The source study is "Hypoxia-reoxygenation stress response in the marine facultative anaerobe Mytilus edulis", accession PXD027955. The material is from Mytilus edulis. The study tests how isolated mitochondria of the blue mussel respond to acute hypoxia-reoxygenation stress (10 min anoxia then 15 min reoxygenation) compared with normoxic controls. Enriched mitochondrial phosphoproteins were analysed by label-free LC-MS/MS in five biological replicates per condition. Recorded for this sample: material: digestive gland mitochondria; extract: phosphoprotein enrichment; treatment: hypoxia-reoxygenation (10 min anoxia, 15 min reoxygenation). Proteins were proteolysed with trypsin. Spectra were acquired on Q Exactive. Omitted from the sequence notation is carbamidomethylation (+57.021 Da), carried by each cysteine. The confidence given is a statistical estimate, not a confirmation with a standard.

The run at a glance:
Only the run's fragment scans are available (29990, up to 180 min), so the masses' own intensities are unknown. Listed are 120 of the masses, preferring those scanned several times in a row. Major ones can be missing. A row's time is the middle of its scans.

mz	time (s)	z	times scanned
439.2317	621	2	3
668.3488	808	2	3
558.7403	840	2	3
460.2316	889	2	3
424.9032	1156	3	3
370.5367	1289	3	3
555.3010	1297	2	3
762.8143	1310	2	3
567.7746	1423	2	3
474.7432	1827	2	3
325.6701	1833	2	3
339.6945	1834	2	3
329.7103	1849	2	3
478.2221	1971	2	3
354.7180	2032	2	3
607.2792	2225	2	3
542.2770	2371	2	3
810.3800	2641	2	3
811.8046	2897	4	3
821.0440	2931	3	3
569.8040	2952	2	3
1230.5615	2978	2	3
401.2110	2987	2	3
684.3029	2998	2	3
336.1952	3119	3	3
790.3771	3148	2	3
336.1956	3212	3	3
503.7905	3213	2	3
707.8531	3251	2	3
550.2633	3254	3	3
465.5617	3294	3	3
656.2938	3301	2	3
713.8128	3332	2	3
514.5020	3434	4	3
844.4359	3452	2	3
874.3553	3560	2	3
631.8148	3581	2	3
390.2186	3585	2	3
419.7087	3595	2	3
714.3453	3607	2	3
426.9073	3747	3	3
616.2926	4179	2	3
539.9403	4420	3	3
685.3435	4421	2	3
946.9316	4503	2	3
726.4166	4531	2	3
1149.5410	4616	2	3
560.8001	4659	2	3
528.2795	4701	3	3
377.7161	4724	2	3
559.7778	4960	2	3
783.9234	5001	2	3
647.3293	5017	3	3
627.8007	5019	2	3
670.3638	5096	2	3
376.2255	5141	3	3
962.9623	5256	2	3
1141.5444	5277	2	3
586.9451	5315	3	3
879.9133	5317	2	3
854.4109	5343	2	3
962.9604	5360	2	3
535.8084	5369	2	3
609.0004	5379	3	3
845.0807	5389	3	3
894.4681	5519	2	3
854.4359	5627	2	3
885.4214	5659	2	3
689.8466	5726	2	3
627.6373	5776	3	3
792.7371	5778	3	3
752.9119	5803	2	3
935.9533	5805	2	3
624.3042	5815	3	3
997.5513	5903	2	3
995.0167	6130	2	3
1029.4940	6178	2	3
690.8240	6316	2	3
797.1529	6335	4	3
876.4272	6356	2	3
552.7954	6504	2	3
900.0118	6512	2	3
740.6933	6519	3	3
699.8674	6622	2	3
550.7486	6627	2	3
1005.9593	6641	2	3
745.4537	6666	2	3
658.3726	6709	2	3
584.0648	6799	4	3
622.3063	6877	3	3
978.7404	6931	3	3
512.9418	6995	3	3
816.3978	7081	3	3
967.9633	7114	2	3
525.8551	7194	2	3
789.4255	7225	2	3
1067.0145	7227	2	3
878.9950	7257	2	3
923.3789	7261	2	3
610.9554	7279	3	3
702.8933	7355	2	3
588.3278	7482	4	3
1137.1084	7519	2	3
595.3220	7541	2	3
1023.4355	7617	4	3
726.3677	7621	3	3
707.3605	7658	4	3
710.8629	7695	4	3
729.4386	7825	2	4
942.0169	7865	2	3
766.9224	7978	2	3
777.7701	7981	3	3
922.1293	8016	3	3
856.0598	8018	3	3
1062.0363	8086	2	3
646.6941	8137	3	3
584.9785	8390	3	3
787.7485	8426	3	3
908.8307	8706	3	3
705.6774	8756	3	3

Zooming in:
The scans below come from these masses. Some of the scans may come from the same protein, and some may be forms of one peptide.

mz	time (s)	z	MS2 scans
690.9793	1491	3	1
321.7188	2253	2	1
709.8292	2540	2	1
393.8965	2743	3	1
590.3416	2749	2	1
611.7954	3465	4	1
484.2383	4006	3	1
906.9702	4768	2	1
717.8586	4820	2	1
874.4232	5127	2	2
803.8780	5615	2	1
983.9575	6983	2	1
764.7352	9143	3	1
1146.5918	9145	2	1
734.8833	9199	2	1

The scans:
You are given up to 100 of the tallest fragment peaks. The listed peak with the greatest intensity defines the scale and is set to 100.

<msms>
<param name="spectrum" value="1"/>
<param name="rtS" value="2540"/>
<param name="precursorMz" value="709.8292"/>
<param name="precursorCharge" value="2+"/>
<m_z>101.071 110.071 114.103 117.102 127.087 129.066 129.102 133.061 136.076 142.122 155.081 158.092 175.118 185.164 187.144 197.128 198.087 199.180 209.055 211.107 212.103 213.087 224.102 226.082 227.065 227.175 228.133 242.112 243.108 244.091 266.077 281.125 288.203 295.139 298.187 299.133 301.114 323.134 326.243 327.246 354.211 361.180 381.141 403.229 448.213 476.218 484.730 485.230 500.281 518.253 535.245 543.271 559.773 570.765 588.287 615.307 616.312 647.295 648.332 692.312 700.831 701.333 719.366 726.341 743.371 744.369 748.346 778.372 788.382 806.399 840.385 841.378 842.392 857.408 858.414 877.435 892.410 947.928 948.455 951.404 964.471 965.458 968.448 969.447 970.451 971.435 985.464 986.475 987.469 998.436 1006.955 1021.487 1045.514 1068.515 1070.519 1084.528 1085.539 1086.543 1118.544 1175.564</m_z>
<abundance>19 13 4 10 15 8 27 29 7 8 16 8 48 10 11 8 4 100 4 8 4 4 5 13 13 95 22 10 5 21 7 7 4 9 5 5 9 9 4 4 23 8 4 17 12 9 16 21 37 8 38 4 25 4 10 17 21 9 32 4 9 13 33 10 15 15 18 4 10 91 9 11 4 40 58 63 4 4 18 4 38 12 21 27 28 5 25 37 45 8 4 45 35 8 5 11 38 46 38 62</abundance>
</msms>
Interpreted peaks:
175.118,y1 +R
361.180,y3 +GE
448.213,y4 +S
535.245,y5 +S
648.332,y6 +L
719.366,y7 +A
806.399,y8 +S
877.435,y9 +A
964.471,y10 +S
1021.487,y11 +G
1118.544,y12 +P
559.773,y12++
1175.564,y13 +G
588.287,y13++
244.091,b2 +DQ
301.114,b3 +G
971.435,b11
158.092,y1-NH3
788.382,y8-H2O
226.082,b2-H2O
227.065,b2-NH3
381.141,b4-NH3
212.103,internal-GPG
224.102,internal-PGS-H2O
242.112,internal-PGS
299.133,internal-GPGS
101.071,immonium Q
Sequences that fit:
#1 DQGPGSASALSSGER - high

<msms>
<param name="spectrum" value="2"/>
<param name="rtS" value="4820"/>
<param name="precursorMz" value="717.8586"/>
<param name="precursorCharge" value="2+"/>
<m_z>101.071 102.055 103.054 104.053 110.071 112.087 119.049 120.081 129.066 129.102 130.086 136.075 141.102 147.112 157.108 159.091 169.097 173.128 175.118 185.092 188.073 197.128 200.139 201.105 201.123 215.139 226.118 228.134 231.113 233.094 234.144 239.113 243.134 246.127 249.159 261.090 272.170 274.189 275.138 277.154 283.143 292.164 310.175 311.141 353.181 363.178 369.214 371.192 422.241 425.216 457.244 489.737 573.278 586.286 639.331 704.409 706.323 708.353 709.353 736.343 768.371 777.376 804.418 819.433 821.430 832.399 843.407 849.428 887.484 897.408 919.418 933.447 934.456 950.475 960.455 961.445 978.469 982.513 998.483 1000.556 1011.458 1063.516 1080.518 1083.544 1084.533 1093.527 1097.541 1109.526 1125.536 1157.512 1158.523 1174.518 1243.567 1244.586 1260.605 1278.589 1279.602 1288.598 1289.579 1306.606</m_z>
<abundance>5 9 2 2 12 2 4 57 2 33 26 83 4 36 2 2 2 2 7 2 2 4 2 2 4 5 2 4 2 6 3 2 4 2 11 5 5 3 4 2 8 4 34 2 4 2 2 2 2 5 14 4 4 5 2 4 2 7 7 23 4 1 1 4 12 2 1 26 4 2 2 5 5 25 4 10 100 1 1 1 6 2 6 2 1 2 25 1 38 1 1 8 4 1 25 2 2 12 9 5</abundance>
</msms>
Interpreted peaks:
147.112,y1 +K
310.175,y2 +Y
457.244,y3 +F
586.286,y4 +E
573.278,b5
736.343,b6 +Y
849.428,b7 +L
425.216,b7++
978.469,b8 +E
489.737,b8++
1125.536,b9 +F
1288.598,b10 +Y
129.102,y1-H2O
130.086,y1-NH3
292.164,y2-H2O
1260.605,y10-H2O
832.399,b7-NH3
960.455,b8-H2O
961.445,b8-NH3
821.430,a7
950.475,a8
1097.541,a9
215.139,internal-LE-CO
233.094,internal-MT
243.134,internal-LE
249.159,internal-YL-CO
277.154,internal-YL
283.143,internal-FY-CO
311.141,internal-FY
102.055,immonium E
104.053,immonium M
112.087,immonium R-NH3
120.081,immonium F
136.075,immonium Y
Sequences that fit:
#1 RPMTSYLEFYK - high

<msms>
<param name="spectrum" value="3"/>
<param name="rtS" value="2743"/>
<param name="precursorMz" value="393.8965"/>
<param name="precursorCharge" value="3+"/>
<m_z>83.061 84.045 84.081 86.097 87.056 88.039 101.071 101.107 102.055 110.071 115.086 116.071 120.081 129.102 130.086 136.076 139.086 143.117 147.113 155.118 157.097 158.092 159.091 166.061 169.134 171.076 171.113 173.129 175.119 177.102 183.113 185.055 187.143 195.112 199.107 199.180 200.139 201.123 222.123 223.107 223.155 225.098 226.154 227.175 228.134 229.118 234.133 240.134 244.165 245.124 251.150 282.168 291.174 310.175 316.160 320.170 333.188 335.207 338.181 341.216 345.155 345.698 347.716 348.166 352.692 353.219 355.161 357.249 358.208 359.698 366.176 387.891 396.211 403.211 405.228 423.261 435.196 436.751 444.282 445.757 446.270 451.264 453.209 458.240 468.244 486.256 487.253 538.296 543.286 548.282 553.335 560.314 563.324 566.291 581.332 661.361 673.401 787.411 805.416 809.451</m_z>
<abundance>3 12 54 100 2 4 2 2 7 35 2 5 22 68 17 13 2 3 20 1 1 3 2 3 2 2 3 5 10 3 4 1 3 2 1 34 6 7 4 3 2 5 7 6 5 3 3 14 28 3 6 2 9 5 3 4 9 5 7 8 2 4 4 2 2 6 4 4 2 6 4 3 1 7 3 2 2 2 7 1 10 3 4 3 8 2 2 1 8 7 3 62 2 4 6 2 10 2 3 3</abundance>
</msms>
Interpreted peaks:
147.113,y1 +K
244.165,y2 +P
357.249,y3 +L
444.282,y4 +S
291.174,y5++ +H
347.716,y6++ +I
809.451,y7 +D
405.228,y7++
486.256,b4
129.102,y1-H2O
130.086,y1-NH3
226.154,y2-H2O
563.324,y5-H2O
282.168,y5-H2O++
240.134,b2-H2O
353.219,b3-H2O
468.244,b4-H2O
359.698,b6-H2O++
805.416,b7-H2O
403.211,b7-H2O++
102.055,a1
387.891,parent-H2O+++
320.170,internal-IHS-H2O
338.181,internal-IHS
366.176,internal-DIH
451.264,internal-IHSL
453.209,internal-DIHS
84.045,immonium E-H2O
84.081,immonium K-NH3
86.097,immonium L/I
88.039,immonium D
101.107,immonium K
110.071,immonium H
Sequences that fit:
#1 EKIDIHSLPK - high

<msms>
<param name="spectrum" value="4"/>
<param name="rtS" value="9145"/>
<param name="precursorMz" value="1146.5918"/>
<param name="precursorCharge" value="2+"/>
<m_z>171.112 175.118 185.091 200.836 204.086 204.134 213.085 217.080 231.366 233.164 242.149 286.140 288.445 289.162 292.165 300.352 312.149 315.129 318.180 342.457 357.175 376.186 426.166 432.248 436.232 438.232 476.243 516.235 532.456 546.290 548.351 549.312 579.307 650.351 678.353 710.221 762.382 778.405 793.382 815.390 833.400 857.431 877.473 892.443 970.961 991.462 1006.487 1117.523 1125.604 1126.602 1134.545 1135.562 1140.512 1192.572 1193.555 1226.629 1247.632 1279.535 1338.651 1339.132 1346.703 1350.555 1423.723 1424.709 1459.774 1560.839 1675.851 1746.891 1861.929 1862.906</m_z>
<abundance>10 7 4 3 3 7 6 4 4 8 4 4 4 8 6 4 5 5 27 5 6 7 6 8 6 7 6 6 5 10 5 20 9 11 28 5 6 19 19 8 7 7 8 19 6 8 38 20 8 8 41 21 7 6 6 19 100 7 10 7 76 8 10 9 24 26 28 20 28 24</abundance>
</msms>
Interpreted peaks:
175.118,y1 +R
289.162,y2 +N
436.232,y3 +F
549.312,y4 +L
678.353,y5 +E
793.382,y6 +D
892.443,y7 +V
1006.487,y8 +N
1134.545,y9 +Q
1247.632,y10 +L
1346.703,y11 +V
1459.774,y12 +L
1560.839,y13 +T
1675.851,y14 +D
1746.891,y15 +A
1861.929,y16 +D
171.112,b2 +AV
318.180,b3 +F
546.290,b5 +LD
833.400,b8 +ADT
1117.523,y9-NH3
815.390,b8-H2O
217.080,internal-DT
242.149,internal-LQ
376.186,internal-FLD
Sequences that fit:
#1 AVFLDADTLVLQNVDELFNR - fairly high

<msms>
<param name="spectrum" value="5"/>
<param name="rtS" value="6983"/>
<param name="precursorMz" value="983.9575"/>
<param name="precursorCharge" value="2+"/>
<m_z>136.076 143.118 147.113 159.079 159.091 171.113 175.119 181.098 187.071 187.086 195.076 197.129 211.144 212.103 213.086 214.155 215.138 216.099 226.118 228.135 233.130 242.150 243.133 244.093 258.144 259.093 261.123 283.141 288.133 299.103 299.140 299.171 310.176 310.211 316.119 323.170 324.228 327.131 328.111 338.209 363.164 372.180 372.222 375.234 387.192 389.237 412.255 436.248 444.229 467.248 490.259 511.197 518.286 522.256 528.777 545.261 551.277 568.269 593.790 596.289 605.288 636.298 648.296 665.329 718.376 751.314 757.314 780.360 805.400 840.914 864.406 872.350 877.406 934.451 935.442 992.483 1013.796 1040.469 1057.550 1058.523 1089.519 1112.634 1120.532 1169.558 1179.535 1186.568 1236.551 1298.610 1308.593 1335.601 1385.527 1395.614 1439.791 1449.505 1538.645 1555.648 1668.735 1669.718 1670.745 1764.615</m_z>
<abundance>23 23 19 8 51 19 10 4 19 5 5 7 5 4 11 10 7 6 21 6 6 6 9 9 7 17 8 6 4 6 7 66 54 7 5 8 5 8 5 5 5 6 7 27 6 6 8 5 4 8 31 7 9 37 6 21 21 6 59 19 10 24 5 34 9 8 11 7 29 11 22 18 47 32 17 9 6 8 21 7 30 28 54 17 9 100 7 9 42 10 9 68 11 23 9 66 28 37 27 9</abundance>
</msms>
Interpreted peaks:
175.119,y1 +R
375.234,y3 +VT
490.259,y4 +D
605.288,y5 +D
718.376,y6 +L
805.400,y7 +S
934.451,y8 +E
1120.532,y9 +W
1308.593,y11 +GM
1395.614,y12 +S
1555.648,y13 +C
1668.735,y14 +I
171.113,b2 +AV
299.171,b3 +Q
412.255,b4 +I
143.118,a2
159.091,immonium W
Sequences that fit:
#1 AVQICSGMWESLDDVTR - high

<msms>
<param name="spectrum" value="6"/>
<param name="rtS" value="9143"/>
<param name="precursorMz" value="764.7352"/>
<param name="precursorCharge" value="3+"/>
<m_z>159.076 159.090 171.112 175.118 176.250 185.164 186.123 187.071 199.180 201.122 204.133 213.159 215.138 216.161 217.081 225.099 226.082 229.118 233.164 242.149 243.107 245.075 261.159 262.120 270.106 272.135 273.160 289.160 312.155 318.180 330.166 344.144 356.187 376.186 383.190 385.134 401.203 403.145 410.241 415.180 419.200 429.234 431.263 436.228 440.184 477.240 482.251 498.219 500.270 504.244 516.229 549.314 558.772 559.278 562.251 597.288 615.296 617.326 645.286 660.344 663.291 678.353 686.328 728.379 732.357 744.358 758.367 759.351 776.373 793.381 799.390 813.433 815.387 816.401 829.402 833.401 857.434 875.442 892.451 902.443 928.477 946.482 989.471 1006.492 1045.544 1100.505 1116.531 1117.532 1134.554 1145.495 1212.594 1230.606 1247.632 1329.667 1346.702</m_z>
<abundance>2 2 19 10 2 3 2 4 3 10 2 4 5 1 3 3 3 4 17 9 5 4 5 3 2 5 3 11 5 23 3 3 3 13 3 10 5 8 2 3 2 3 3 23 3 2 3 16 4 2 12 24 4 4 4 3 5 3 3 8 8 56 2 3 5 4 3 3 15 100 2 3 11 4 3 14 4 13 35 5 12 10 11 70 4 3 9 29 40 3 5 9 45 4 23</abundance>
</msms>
The same neutral mass as scan 4, in a different charge state and at about the same time. Shared peaks include scan 4's y4, y5, y6, y7, y8, y9, y10 and y11.
Interpreted peaks:
175.118,y1 +R
289.160,y2 +N
436.228,y3 +F
549.314,y4 +L
678.353,y5 +E
793.381,y6 +D
892.451,y7 +V
1006.492,y8 +N
1134.554,y9 +Q
1247.632,y10 +L
1346.702,y11 +V
171.112,b2 +AV
318.180,b3 +F
431.263,b4 +L
617.326,b6 +DA
732.357,b7 +D
833.401,b8 +T
946.482,b9 +L
1045.544,b10 +V
272.135,y2-NH3
419.200,y3-NH3
660.344,y5-H2O
989.471,y8-NH3
1116.531,y9-H2O
1117.532,y9-NH3
558.772,y9-H2O++
1230.606,y10-NH3
1329.667,y11-NH3
815.387,b8-H2O
928.477,b9-H2O
159.076,internal-DA-CO
185.164,internal-LV-CO
187.071,internal-DA
201.122,internal-LD-CO
213.159,internal-LV
215.138,internal-TL
217.081,internal-DT
229.118,internal-LD
233.164,internal-FL-CO
242.149,internal-LQ
243.107,internal-QN
245.075,internal-DE
261.159,internal-FL
262.120,internal-FN
312.155,internal-DTL-H2O
330.166,internal-DTL
344.144,internal-VDE
376.186,internal-FLD
401.203,internal-ADTL
403.145,internal-DADT
415.180,internal-LDAD
429.234,internal-DTLV
504.244,internal-ELFN
559.278,y9-H2O++ iso1
Sequences that fit:
#1 AVFLDADTLVLQNVDELFNR - high

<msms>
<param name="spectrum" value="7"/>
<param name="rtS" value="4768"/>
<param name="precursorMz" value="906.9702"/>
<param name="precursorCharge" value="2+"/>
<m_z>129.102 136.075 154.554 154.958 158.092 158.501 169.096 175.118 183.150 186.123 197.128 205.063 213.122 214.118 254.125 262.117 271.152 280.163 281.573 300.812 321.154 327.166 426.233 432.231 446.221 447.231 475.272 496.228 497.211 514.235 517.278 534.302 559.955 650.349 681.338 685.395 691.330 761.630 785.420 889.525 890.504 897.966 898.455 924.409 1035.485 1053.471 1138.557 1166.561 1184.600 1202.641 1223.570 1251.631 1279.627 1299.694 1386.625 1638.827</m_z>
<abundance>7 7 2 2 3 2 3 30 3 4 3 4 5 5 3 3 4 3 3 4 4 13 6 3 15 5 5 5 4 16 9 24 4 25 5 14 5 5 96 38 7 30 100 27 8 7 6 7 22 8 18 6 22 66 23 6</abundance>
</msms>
Interpreted peaks:
175.118,y1 +R
534.302,y4 +PVY
889.525,y7 +EII
1202.641,y10 +PTD
1299.694,y11 +P
650.349,y11++
785.420,y13++ +NR
514.235,b4
924.409,b8
1053.471,b9 +E
1166.561,b10 +I
1279.627,b11 +I
1638.827,b14 +PVY
158.092,y1-NH3
321.154,y2-NH3
517.278,y4-NH3
496.228,b4-H2O
497.211,b4-NH3
1251.631,a11
897.966,parent-H2O++
898.455,parent-NH3++
197.128,internal-PV
271.152,internal-NR
136.075,immonium Y
Sequences that fit:
#1 QDNRPPTDEIIPVYR - high

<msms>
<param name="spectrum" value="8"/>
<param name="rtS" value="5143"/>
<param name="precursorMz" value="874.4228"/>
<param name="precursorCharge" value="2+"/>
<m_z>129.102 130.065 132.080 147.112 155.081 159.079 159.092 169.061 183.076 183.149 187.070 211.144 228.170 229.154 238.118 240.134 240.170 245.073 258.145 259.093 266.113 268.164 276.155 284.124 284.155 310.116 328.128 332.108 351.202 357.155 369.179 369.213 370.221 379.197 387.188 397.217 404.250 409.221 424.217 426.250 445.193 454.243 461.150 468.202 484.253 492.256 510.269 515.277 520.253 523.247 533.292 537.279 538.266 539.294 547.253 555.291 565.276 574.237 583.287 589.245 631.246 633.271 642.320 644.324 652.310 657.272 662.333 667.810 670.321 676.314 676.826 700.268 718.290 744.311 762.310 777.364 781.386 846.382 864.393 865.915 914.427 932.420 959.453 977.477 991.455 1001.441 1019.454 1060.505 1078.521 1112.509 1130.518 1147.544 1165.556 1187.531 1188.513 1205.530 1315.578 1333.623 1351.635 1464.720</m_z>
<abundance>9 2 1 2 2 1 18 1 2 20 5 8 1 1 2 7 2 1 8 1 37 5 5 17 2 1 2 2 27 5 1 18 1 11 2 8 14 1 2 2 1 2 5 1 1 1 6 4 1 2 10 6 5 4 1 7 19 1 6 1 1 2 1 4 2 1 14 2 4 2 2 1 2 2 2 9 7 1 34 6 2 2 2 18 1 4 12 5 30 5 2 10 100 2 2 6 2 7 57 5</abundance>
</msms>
Interpreted peaks:
147.112,y1 +K
276.155,y2 +E
404.250,y3 +K
533.292,y4 +E
662.333,y5 +E
777.364,y6 +D
864.393,y7 +S
977.477,y8 +L
1078.521,y9 +T
1165.556,y10 +S
1351.635,y11 +W
1464.720,y12 +L
781.386,y13++ +P
187.070,b2 +EG
284.124,b3 +P
583.287,b5 +LW
670.321,b6 +S
129.102,y1-H2O
258.145,y2-H2O
515.277,y4-H2O
644.324,y5-H2O
846.382,y7-H2O
1060.505,y9-H2O
1147.544,y10-H2O
1333.623,y11-H2O
667.810,y11-NH3++
169.061,b2-H2O
266.113,b3-H2O
379.197,b4-H2O
565.276,b5-H2O
652.310,b6-H2O
555.291,a5
642.320,a6
865.915,parent-NH3++
155.081,internal-GP
183.149,internal-PL-CO
211.144,internal-PL
259.093,internal-EE
268.164,internal-GPL
332.108,internal-SDE
369.179,internal-EEK-H2O
387.188,internal-EEK
445.193,internal-LSDE
454.243,internal-GPLW
461.150,internal-SDEE
484.253,internal-PLWS
159.092,immonium W
Sequences that fit:
#1 EGPLWSTLSDEEKEK - high

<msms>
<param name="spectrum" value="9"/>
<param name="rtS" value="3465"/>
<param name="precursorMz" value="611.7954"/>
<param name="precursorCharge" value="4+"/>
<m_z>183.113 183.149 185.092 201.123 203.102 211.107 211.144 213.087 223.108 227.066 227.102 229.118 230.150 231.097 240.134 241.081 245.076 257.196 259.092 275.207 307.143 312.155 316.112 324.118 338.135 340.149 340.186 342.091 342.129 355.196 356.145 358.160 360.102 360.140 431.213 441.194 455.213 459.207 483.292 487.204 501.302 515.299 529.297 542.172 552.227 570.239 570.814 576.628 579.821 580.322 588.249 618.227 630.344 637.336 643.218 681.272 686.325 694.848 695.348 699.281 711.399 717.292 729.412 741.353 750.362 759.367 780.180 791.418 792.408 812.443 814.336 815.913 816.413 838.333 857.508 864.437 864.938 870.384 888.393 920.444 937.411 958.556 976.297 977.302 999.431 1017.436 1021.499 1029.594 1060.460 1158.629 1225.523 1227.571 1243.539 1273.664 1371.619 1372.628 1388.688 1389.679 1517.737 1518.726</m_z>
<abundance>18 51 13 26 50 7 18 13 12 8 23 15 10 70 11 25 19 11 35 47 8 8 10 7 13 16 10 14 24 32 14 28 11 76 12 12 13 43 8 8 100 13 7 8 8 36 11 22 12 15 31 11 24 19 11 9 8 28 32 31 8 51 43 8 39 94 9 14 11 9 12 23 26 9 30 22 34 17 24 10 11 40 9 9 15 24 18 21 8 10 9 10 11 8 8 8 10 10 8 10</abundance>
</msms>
Interpreted peaks:
275.207,y2 +KK
501.302,y4 +PE
630.344,y5 +E
729.412,y6 +V
857.508,y7 +K
958.556,y8 +T
1029.594,y9 +A
515.299,y9++
1158.629,y10 +E
579.821,y10++
1273.664,y11 +D
637.336,y11++
1388.688,y12 +D
694.848,y12++
1517.737,y13 +E
759.367,y13++
815.913,y14++ +I
864.437,y15++ +P
576.628,y15+++
231.097,b2 +TE
360.140,b3 +E
459.207,b4 +V
588.249,b5 +E
717.292,b6 +E
257.196,y2-H2O
483.292,y4-H2O
711.399,y6-H2O
570.814,y10-H2O++
750.362,y13-H2O++
920.444,y16-NH3++
213.087,b2-H2O
342.129,b3-H2O
441.194,b4-H2O
570.239,b5-H2O
699.281,b6-H2O
203.102,a2
431.213,a4
183.149,internal-PI-CO
201.123,internal-EV-CO
211.107,internal-EV-H2O
211.144,internal-PI
227.066,internal-ED-H2O
227.102,internal-EP
229.118,internal-EV
230.150,internal-TK
241.081,internal-EE-H2O
245.076,internal-ED
259.092,internal-EE
316.112,internal-DEA
338.135,internal-EEP-H2O
340.149,internal-EEV-H2O
340.186,internal-EPI
342.091,internal-EDD-H2O
355.196,internal-PEK
356.145,internal-EEP
358.160,internal-EEV
360.102,internal-EDD
455.213,internal-VEEP
487.204,internal-EEVE
580.322,y10++ iso1
695.348,y12++ iso1
816.413,y14++ iso1
864.938,y15++ iso1
Sequences that fit:
#1 TEEVEEPIEDDEATKVEPEKK - medium

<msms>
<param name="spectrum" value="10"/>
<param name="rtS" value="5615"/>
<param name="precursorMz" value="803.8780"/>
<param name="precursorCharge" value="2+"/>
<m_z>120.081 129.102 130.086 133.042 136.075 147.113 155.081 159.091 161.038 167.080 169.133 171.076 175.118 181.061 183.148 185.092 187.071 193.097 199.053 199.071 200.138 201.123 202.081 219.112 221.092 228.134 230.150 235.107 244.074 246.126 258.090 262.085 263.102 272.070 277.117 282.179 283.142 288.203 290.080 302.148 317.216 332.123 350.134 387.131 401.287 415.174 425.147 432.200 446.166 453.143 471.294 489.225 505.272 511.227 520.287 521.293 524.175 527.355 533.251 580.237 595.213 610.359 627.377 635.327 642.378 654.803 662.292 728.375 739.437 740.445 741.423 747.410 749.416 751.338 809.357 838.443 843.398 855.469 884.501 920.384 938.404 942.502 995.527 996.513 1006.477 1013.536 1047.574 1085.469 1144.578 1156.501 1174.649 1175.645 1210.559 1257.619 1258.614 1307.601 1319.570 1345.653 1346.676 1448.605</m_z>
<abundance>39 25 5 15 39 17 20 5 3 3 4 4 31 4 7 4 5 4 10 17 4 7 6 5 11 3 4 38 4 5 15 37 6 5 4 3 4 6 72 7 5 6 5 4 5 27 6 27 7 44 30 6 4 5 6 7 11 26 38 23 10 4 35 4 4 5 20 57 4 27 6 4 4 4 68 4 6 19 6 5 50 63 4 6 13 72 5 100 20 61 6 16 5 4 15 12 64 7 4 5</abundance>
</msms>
Interpreted peaks:
147.113,y1 +K
317.216,y3 +AV
527.355,y5 +PL
642.378,y6 +D
884.501,y8 +EI
1013.536,y9 +E
1257.619,y11 +DE
221.092,b2 +YG
350.134,b3 +E
129.102,y1-H2O
130.086,y1-NH3
995.527,y9-H2O
996.513,y9-NH3
332.123,b3-H2O
193.097,a2
136.075,immonium Y
Sequences that fit:
#1 YGEDEEEIDPLAVK - fairly high
Likely co-fragmented peptide: CEYAFEFETPCR/2 at m/z 804.83, with y1 175.118, b2 290.080, y3 432.200, b3 453.143, y4 533.251, y5 662.292, y6 809.357, y7 938.404, y8 1085.469, y9 1156.501, y10 1319.570, y11 1448.605

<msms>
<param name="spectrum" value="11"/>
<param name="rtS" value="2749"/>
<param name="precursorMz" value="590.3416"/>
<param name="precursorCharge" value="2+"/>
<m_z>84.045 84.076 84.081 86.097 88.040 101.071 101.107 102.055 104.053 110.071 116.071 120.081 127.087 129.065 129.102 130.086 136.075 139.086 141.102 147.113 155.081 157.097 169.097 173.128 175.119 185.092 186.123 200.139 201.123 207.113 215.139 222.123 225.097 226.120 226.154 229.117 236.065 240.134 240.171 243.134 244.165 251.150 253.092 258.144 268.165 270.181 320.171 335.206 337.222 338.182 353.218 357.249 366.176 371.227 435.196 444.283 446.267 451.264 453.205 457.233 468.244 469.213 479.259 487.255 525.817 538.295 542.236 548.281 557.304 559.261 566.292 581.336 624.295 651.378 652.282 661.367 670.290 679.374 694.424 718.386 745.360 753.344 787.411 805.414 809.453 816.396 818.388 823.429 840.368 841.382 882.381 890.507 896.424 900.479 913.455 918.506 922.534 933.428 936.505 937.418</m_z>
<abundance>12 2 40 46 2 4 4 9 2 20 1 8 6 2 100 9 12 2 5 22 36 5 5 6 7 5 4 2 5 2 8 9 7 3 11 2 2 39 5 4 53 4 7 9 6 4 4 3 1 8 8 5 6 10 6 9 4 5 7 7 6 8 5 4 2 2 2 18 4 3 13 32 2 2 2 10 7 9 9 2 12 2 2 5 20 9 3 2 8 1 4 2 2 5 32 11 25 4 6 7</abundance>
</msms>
The same neutral mass as scan 3, at another charge and at about the same time. Shared peaks include scan 3's y1, y2, y3, y4 and y7.
Interpreted peaks:
147.113,y1 +K
244.165,y2 +P
357.249,y3 +L
444.283,y4 +S
581.336,y5 +H
694.424,y6 +I
809.453,y7 +D
922.534,y8 +I
525.817,y9++ +K
258.144,b2 +EK
371.227,b3 +I
823.429,b7
936.505,b8 +L
129.102,y1-H2O
130.086,y1-NH3
226.154,y2-H2O
240.134,b2-H2O
353.218,b3-H2O
468.244,b4-H2O
718.386,b6-H2O
805.414,b7-H2O
918.506,b8-H2O
102.055,a1
320.171,internal-IHS-H2O
338.182,internal-IHS
366.176,internal-DIH
451.264,internal-IHSL
453.205,internal-DIHS
479.259,internal-IDIH
84.045,immonium E-H2O
84.081,immonium K-NH3
86.097,immonium L/I
88.040,immonium D
101.107,immonium K
110.071,immonium H
Sequences that fit:
#1 EKIDIHSLPK - high

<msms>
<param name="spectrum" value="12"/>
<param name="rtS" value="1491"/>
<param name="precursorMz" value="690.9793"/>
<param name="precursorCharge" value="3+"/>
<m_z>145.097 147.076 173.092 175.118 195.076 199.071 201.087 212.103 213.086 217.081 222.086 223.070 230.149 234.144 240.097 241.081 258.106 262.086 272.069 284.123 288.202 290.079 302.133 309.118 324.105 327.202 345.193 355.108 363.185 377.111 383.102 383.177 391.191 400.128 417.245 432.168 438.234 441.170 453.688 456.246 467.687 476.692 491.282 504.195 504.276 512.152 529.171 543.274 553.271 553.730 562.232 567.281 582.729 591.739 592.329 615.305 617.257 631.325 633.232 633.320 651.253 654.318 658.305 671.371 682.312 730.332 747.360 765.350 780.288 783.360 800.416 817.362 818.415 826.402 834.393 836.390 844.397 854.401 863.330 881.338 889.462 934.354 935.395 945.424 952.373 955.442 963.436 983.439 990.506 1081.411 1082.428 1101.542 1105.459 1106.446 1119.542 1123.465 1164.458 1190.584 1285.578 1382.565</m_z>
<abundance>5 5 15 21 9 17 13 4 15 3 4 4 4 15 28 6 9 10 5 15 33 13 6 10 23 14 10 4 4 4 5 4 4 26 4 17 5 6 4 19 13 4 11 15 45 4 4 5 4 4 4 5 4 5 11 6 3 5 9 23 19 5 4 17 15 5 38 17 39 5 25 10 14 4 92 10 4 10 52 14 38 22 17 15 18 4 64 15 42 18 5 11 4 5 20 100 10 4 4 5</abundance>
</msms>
Interpreted peaks:
234.144,y2 +SK
363.185,y3 +E
491.282,y4 +K
592.329,y5 +T
345.193,y6++ +P
818.415,y7 +E
889.462,y8 +A
990.506,y9 +T
1119.542,y10 +E
1190.584,y11 +A
324.105,b2 +RS[Phospho]
651.253,b5 +PTE
780.288,b6 +E
881.338,b7 +T
441.170,b7++
952.373,b8 +A
476.692,b8++
1081.411,b9 +E
591.739,b10++ +T
1382.565,b12 +AE
173.092,y3-H2O++
671.371,y6-H2O
800.416,y7-H2O
1101.542,y10-H2O
817.362,y15-NH3++
504.195,b4-H2O
553.271,b5-H3PO4
633.232,b5-H2O
682.312,b6-H3PO4
783.360,b7-H3PO4
863.330,b7-H2O
432.168,b7-H2O++
854.401,b8-H3PO4
934.354,b8-H2O
467.687,b8-H2O++
983.439,b9-H3PO4
1164.458,b10-H2O
582.729,b10-H2O++
199.071,internal-ES-H2O
201.087,internal-AE
217.081,internal-ES
230.149,internal-TK
284.123,internal-ETA-H2O
302.133,internal-ETA
327.202,internal-PTK
456.246,internal-EPTK
543.274,internal-PTKES
Sequences that fit:
#1 RS[Phospho]PTEETAETAEPTKESK - high

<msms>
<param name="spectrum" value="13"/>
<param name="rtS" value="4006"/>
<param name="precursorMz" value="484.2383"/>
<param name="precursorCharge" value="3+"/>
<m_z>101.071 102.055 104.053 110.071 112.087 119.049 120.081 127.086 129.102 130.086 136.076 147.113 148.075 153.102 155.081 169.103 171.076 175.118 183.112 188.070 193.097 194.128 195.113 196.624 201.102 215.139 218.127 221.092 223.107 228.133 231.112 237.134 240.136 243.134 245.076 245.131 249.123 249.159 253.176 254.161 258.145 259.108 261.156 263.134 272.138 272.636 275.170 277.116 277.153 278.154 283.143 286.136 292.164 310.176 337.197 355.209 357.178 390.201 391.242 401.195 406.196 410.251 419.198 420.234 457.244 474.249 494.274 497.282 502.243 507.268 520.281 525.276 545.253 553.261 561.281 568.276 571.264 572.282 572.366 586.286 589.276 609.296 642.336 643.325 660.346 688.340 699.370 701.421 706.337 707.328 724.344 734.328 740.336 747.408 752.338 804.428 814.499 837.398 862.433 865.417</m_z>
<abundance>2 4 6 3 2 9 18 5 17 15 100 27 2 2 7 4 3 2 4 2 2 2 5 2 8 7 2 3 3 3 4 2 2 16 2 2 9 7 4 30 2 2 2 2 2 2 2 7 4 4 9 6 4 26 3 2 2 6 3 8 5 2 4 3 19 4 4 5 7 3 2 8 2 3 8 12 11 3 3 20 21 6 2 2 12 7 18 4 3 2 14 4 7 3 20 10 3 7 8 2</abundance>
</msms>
Relative to scan 2, the neutral mass is about 15.99 Da heavier. Shared peaks include scan 2's y1, y2, y3 and y4. Moved by the same mass: scan 2's b5 to 589.276, b6 to 752.338, b7 to 865.417.
Interpreted peaks:
147.113,y1 +K
310.176,y2 +Y
457.244,y3 +F
586.286,y4 +E
699.370,y5 +L
862.433,y6 +Y
254.161,b2 +RP
401.195,b3 +M[Oxidation]
201.102,b3++
502.243,b4 +T
589.276,b5 +S
752.338,b6 +Y
865.417,b7 +L
571.264,b9++ +EF
129.102,y1-H2O
130.086,y1-NH3
292.164,y2-H2O
568.276,y4-H2O
237.134,b2-NH3
337.197,b3-CH4SO
525.276,b5-CH4SO
286.136,b5-H2O++
688.340,b6-CH4SO
734.328,b6-H2O
474.249,a4
561.281,a5
724.344,a6
215.139,internal-LE-CO
243.134,internal-LE
249.123,internal-EF-CO
249.159,internal-YL-CO
259.108,internal-EF-H2O
277.116,internal-EF
277.153,internal-YL
390.201,internal-LEF
406.196,internal-YLE
553.261,internal-YLEF
102.055,immonium E
104.053,immonium M
112.087,immonium R-NH3
120.081,immonium F
136.076,immonium Y
Sequences that fit:
#1 RPM[Oxidation]TSYLEFYK - high

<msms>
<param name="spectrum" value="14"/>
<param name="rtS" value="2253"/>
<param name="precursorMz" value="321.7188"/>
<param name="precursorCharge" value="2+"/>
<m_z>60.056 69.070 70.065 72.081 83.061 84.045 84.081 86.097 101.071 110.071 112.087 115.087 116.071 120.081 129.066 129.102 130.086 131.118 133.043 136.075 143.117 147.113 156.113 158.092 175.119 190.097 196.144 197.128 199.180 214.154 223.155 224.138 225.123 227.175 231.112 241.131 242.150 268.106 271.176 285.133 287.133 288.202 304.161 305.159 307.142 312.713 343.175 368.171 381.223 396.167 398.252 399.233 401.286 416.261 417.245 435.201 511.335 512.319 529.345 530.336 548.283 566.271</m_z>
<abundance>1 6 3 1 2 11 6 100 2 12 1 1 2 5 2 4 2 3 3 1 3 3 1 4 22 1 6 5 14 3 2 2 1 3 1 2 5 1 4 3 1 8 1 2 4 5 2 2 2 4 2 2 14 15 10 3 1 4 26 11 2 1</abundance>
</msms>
Interpreted peaks: none
Sequences that fit: none found

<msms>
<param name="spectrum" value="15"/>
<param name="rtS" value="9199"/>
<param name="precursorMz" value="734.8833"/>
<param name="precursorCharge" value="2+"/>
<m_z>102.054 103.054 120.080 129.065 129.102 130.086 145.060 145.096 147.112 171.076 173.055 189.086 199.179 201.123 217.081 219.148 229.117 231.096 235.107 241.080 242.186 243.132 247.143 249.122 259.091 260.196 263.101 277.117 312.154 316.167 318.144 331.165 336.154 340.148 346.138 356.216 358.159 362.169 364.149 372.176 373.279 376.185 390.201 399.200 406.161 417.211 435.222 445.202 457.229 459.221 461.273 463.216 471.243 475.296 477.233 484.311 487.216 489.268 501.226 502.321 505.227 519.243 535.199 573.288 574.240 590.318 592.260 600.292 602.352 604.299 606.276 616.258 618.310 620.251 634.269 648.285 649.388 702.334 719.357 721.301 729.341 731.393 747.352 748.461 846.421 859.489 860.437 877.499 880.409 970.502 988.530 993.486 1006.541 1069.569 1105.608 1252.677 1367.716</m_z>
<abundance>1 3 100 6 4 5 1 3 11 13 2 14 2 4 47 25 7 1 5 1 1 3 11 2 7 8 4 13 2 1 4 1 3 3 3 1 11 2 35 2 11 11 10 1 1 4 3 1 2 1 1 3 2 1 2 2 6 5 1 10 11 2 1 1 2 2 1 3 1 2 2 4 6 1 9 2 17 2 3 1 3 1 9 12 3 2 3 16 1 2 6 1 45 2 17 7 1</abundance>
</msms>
Interpreted peaks:
147.112,y1 +K
260.196,y2 +I
373.279,y3 +L
502.321,y4 +E
649.388,y5 +F
748.461,y6 +V
877.499,y7 +E
1006.541,y8 +E
1105.608,y9 +V
1252.677,y10 +F
217.081,b2 +TD
364.149,b3 +F
463.216,b4 +V
592.260,b5 +E
721.301,b6 +E
129.102,y1-H2O
130.086,y1-NH3
242.186,y2-H2O
484.311,y4-H2O
859.489,y7-H2O
988.530,y8-H2O
346.138,b3-H2O
445.202,b4-H2O
189.086,a2
336.154,a3
435.222,a4
201.123,internal-VE-CO
219.148,internal-FV-CO
229.117,internal-VE
231.096,internal-EE-CO
235.107,internal-DF-CO
241.080,internal-EE-H2O
243.132,internal-EL
247.143,internal-FV
249.122,internal-FE-CO
259.091,internal-EE
263.101,internal-DF
277.117,internal-FE
340.148,internal-VEE-H2O
356.216,internal-ELI
358.159,internal-VEE
362.169,internal-DFV
376.185,internal-FVE
390.201,internal-FEL
457.229,internal-VEEV
489.268,internal-VFEL
505.227,internal-FVEE
102.054,immonium E
120.080,immonium F
Sequences that fit:
#1 TDFVEEVFELIK - high

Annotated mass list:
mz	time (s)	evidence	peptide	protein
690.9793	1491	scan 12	RS[Phospho]PTEETAETAEPTKESK	glycogenin glucosyltransferase (A0A8S3R298)
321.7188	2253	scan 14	unlabelled	-
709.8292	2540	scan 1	DQGPGSASALSSGER	glycogenin glucosyltransferase (A0A8S3R298)
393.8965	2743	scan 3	EKIDIHSLPK	TFAM (A0A8S3QLQ9)
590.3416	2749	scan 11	EKIDIHSLPK	TFAM (A0A8S3QLQ9)
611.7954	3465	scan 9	TEEVEEPIEDDEATKVEPEKK (uncertain)	-
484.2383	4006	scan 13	RPM[Oxidation]TSYLEFYK	TFAM (A0A8S3QLQ9)
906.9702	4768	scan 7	QDNRPPTDEIIPVYR	Golgi resident protein GCP60 (A0A8S3QX20)
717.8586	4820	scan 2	RPMTSYLEFYK	TFAM (A0A8S3QLQ9)
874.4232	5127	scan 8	EGPLWSTLSDEEKEK	TFAM (A0A8S3QLQ9)
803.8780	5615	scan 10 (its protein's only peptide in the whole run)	YGEDEEEIDPLAVK	TBC1D2B (A0A8S3V271) (rests on one peptide)
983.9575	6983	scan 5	AVQICSGMWESLDDVTR	TFAM (A0A8S3QLQ9)
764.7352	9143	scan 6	AVFLDADTLVLQNVDELFNR	glycogenin glucosyltransferase (A0A8S3R298)
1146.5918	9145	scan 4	AVFLDADTLVLQNVDELFNR	glycogenin glucosyltransferase (A0A8S3R298)
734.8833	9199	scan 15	TDFVEEVFELIK	TFAM (A0A8S3QLQ9)

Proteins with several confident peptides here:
- Scans 1, 4, 6 and 12: 3 peptides of glycogenin glucosyltransferase (MEDL_15825, A0A8S3R298). These scans cover residues 102-121, 456-470 and 515-532 of its 781 residues.
- Scans 2, 3, 5, 8, 11, 13 and 15: 5 peptides of TFAM (MEDL_12468, A0A8S3QLQ9). These scans cover residues 43-52, 56-66, 88-104, 210-224 and 253-264 of its 273 residues.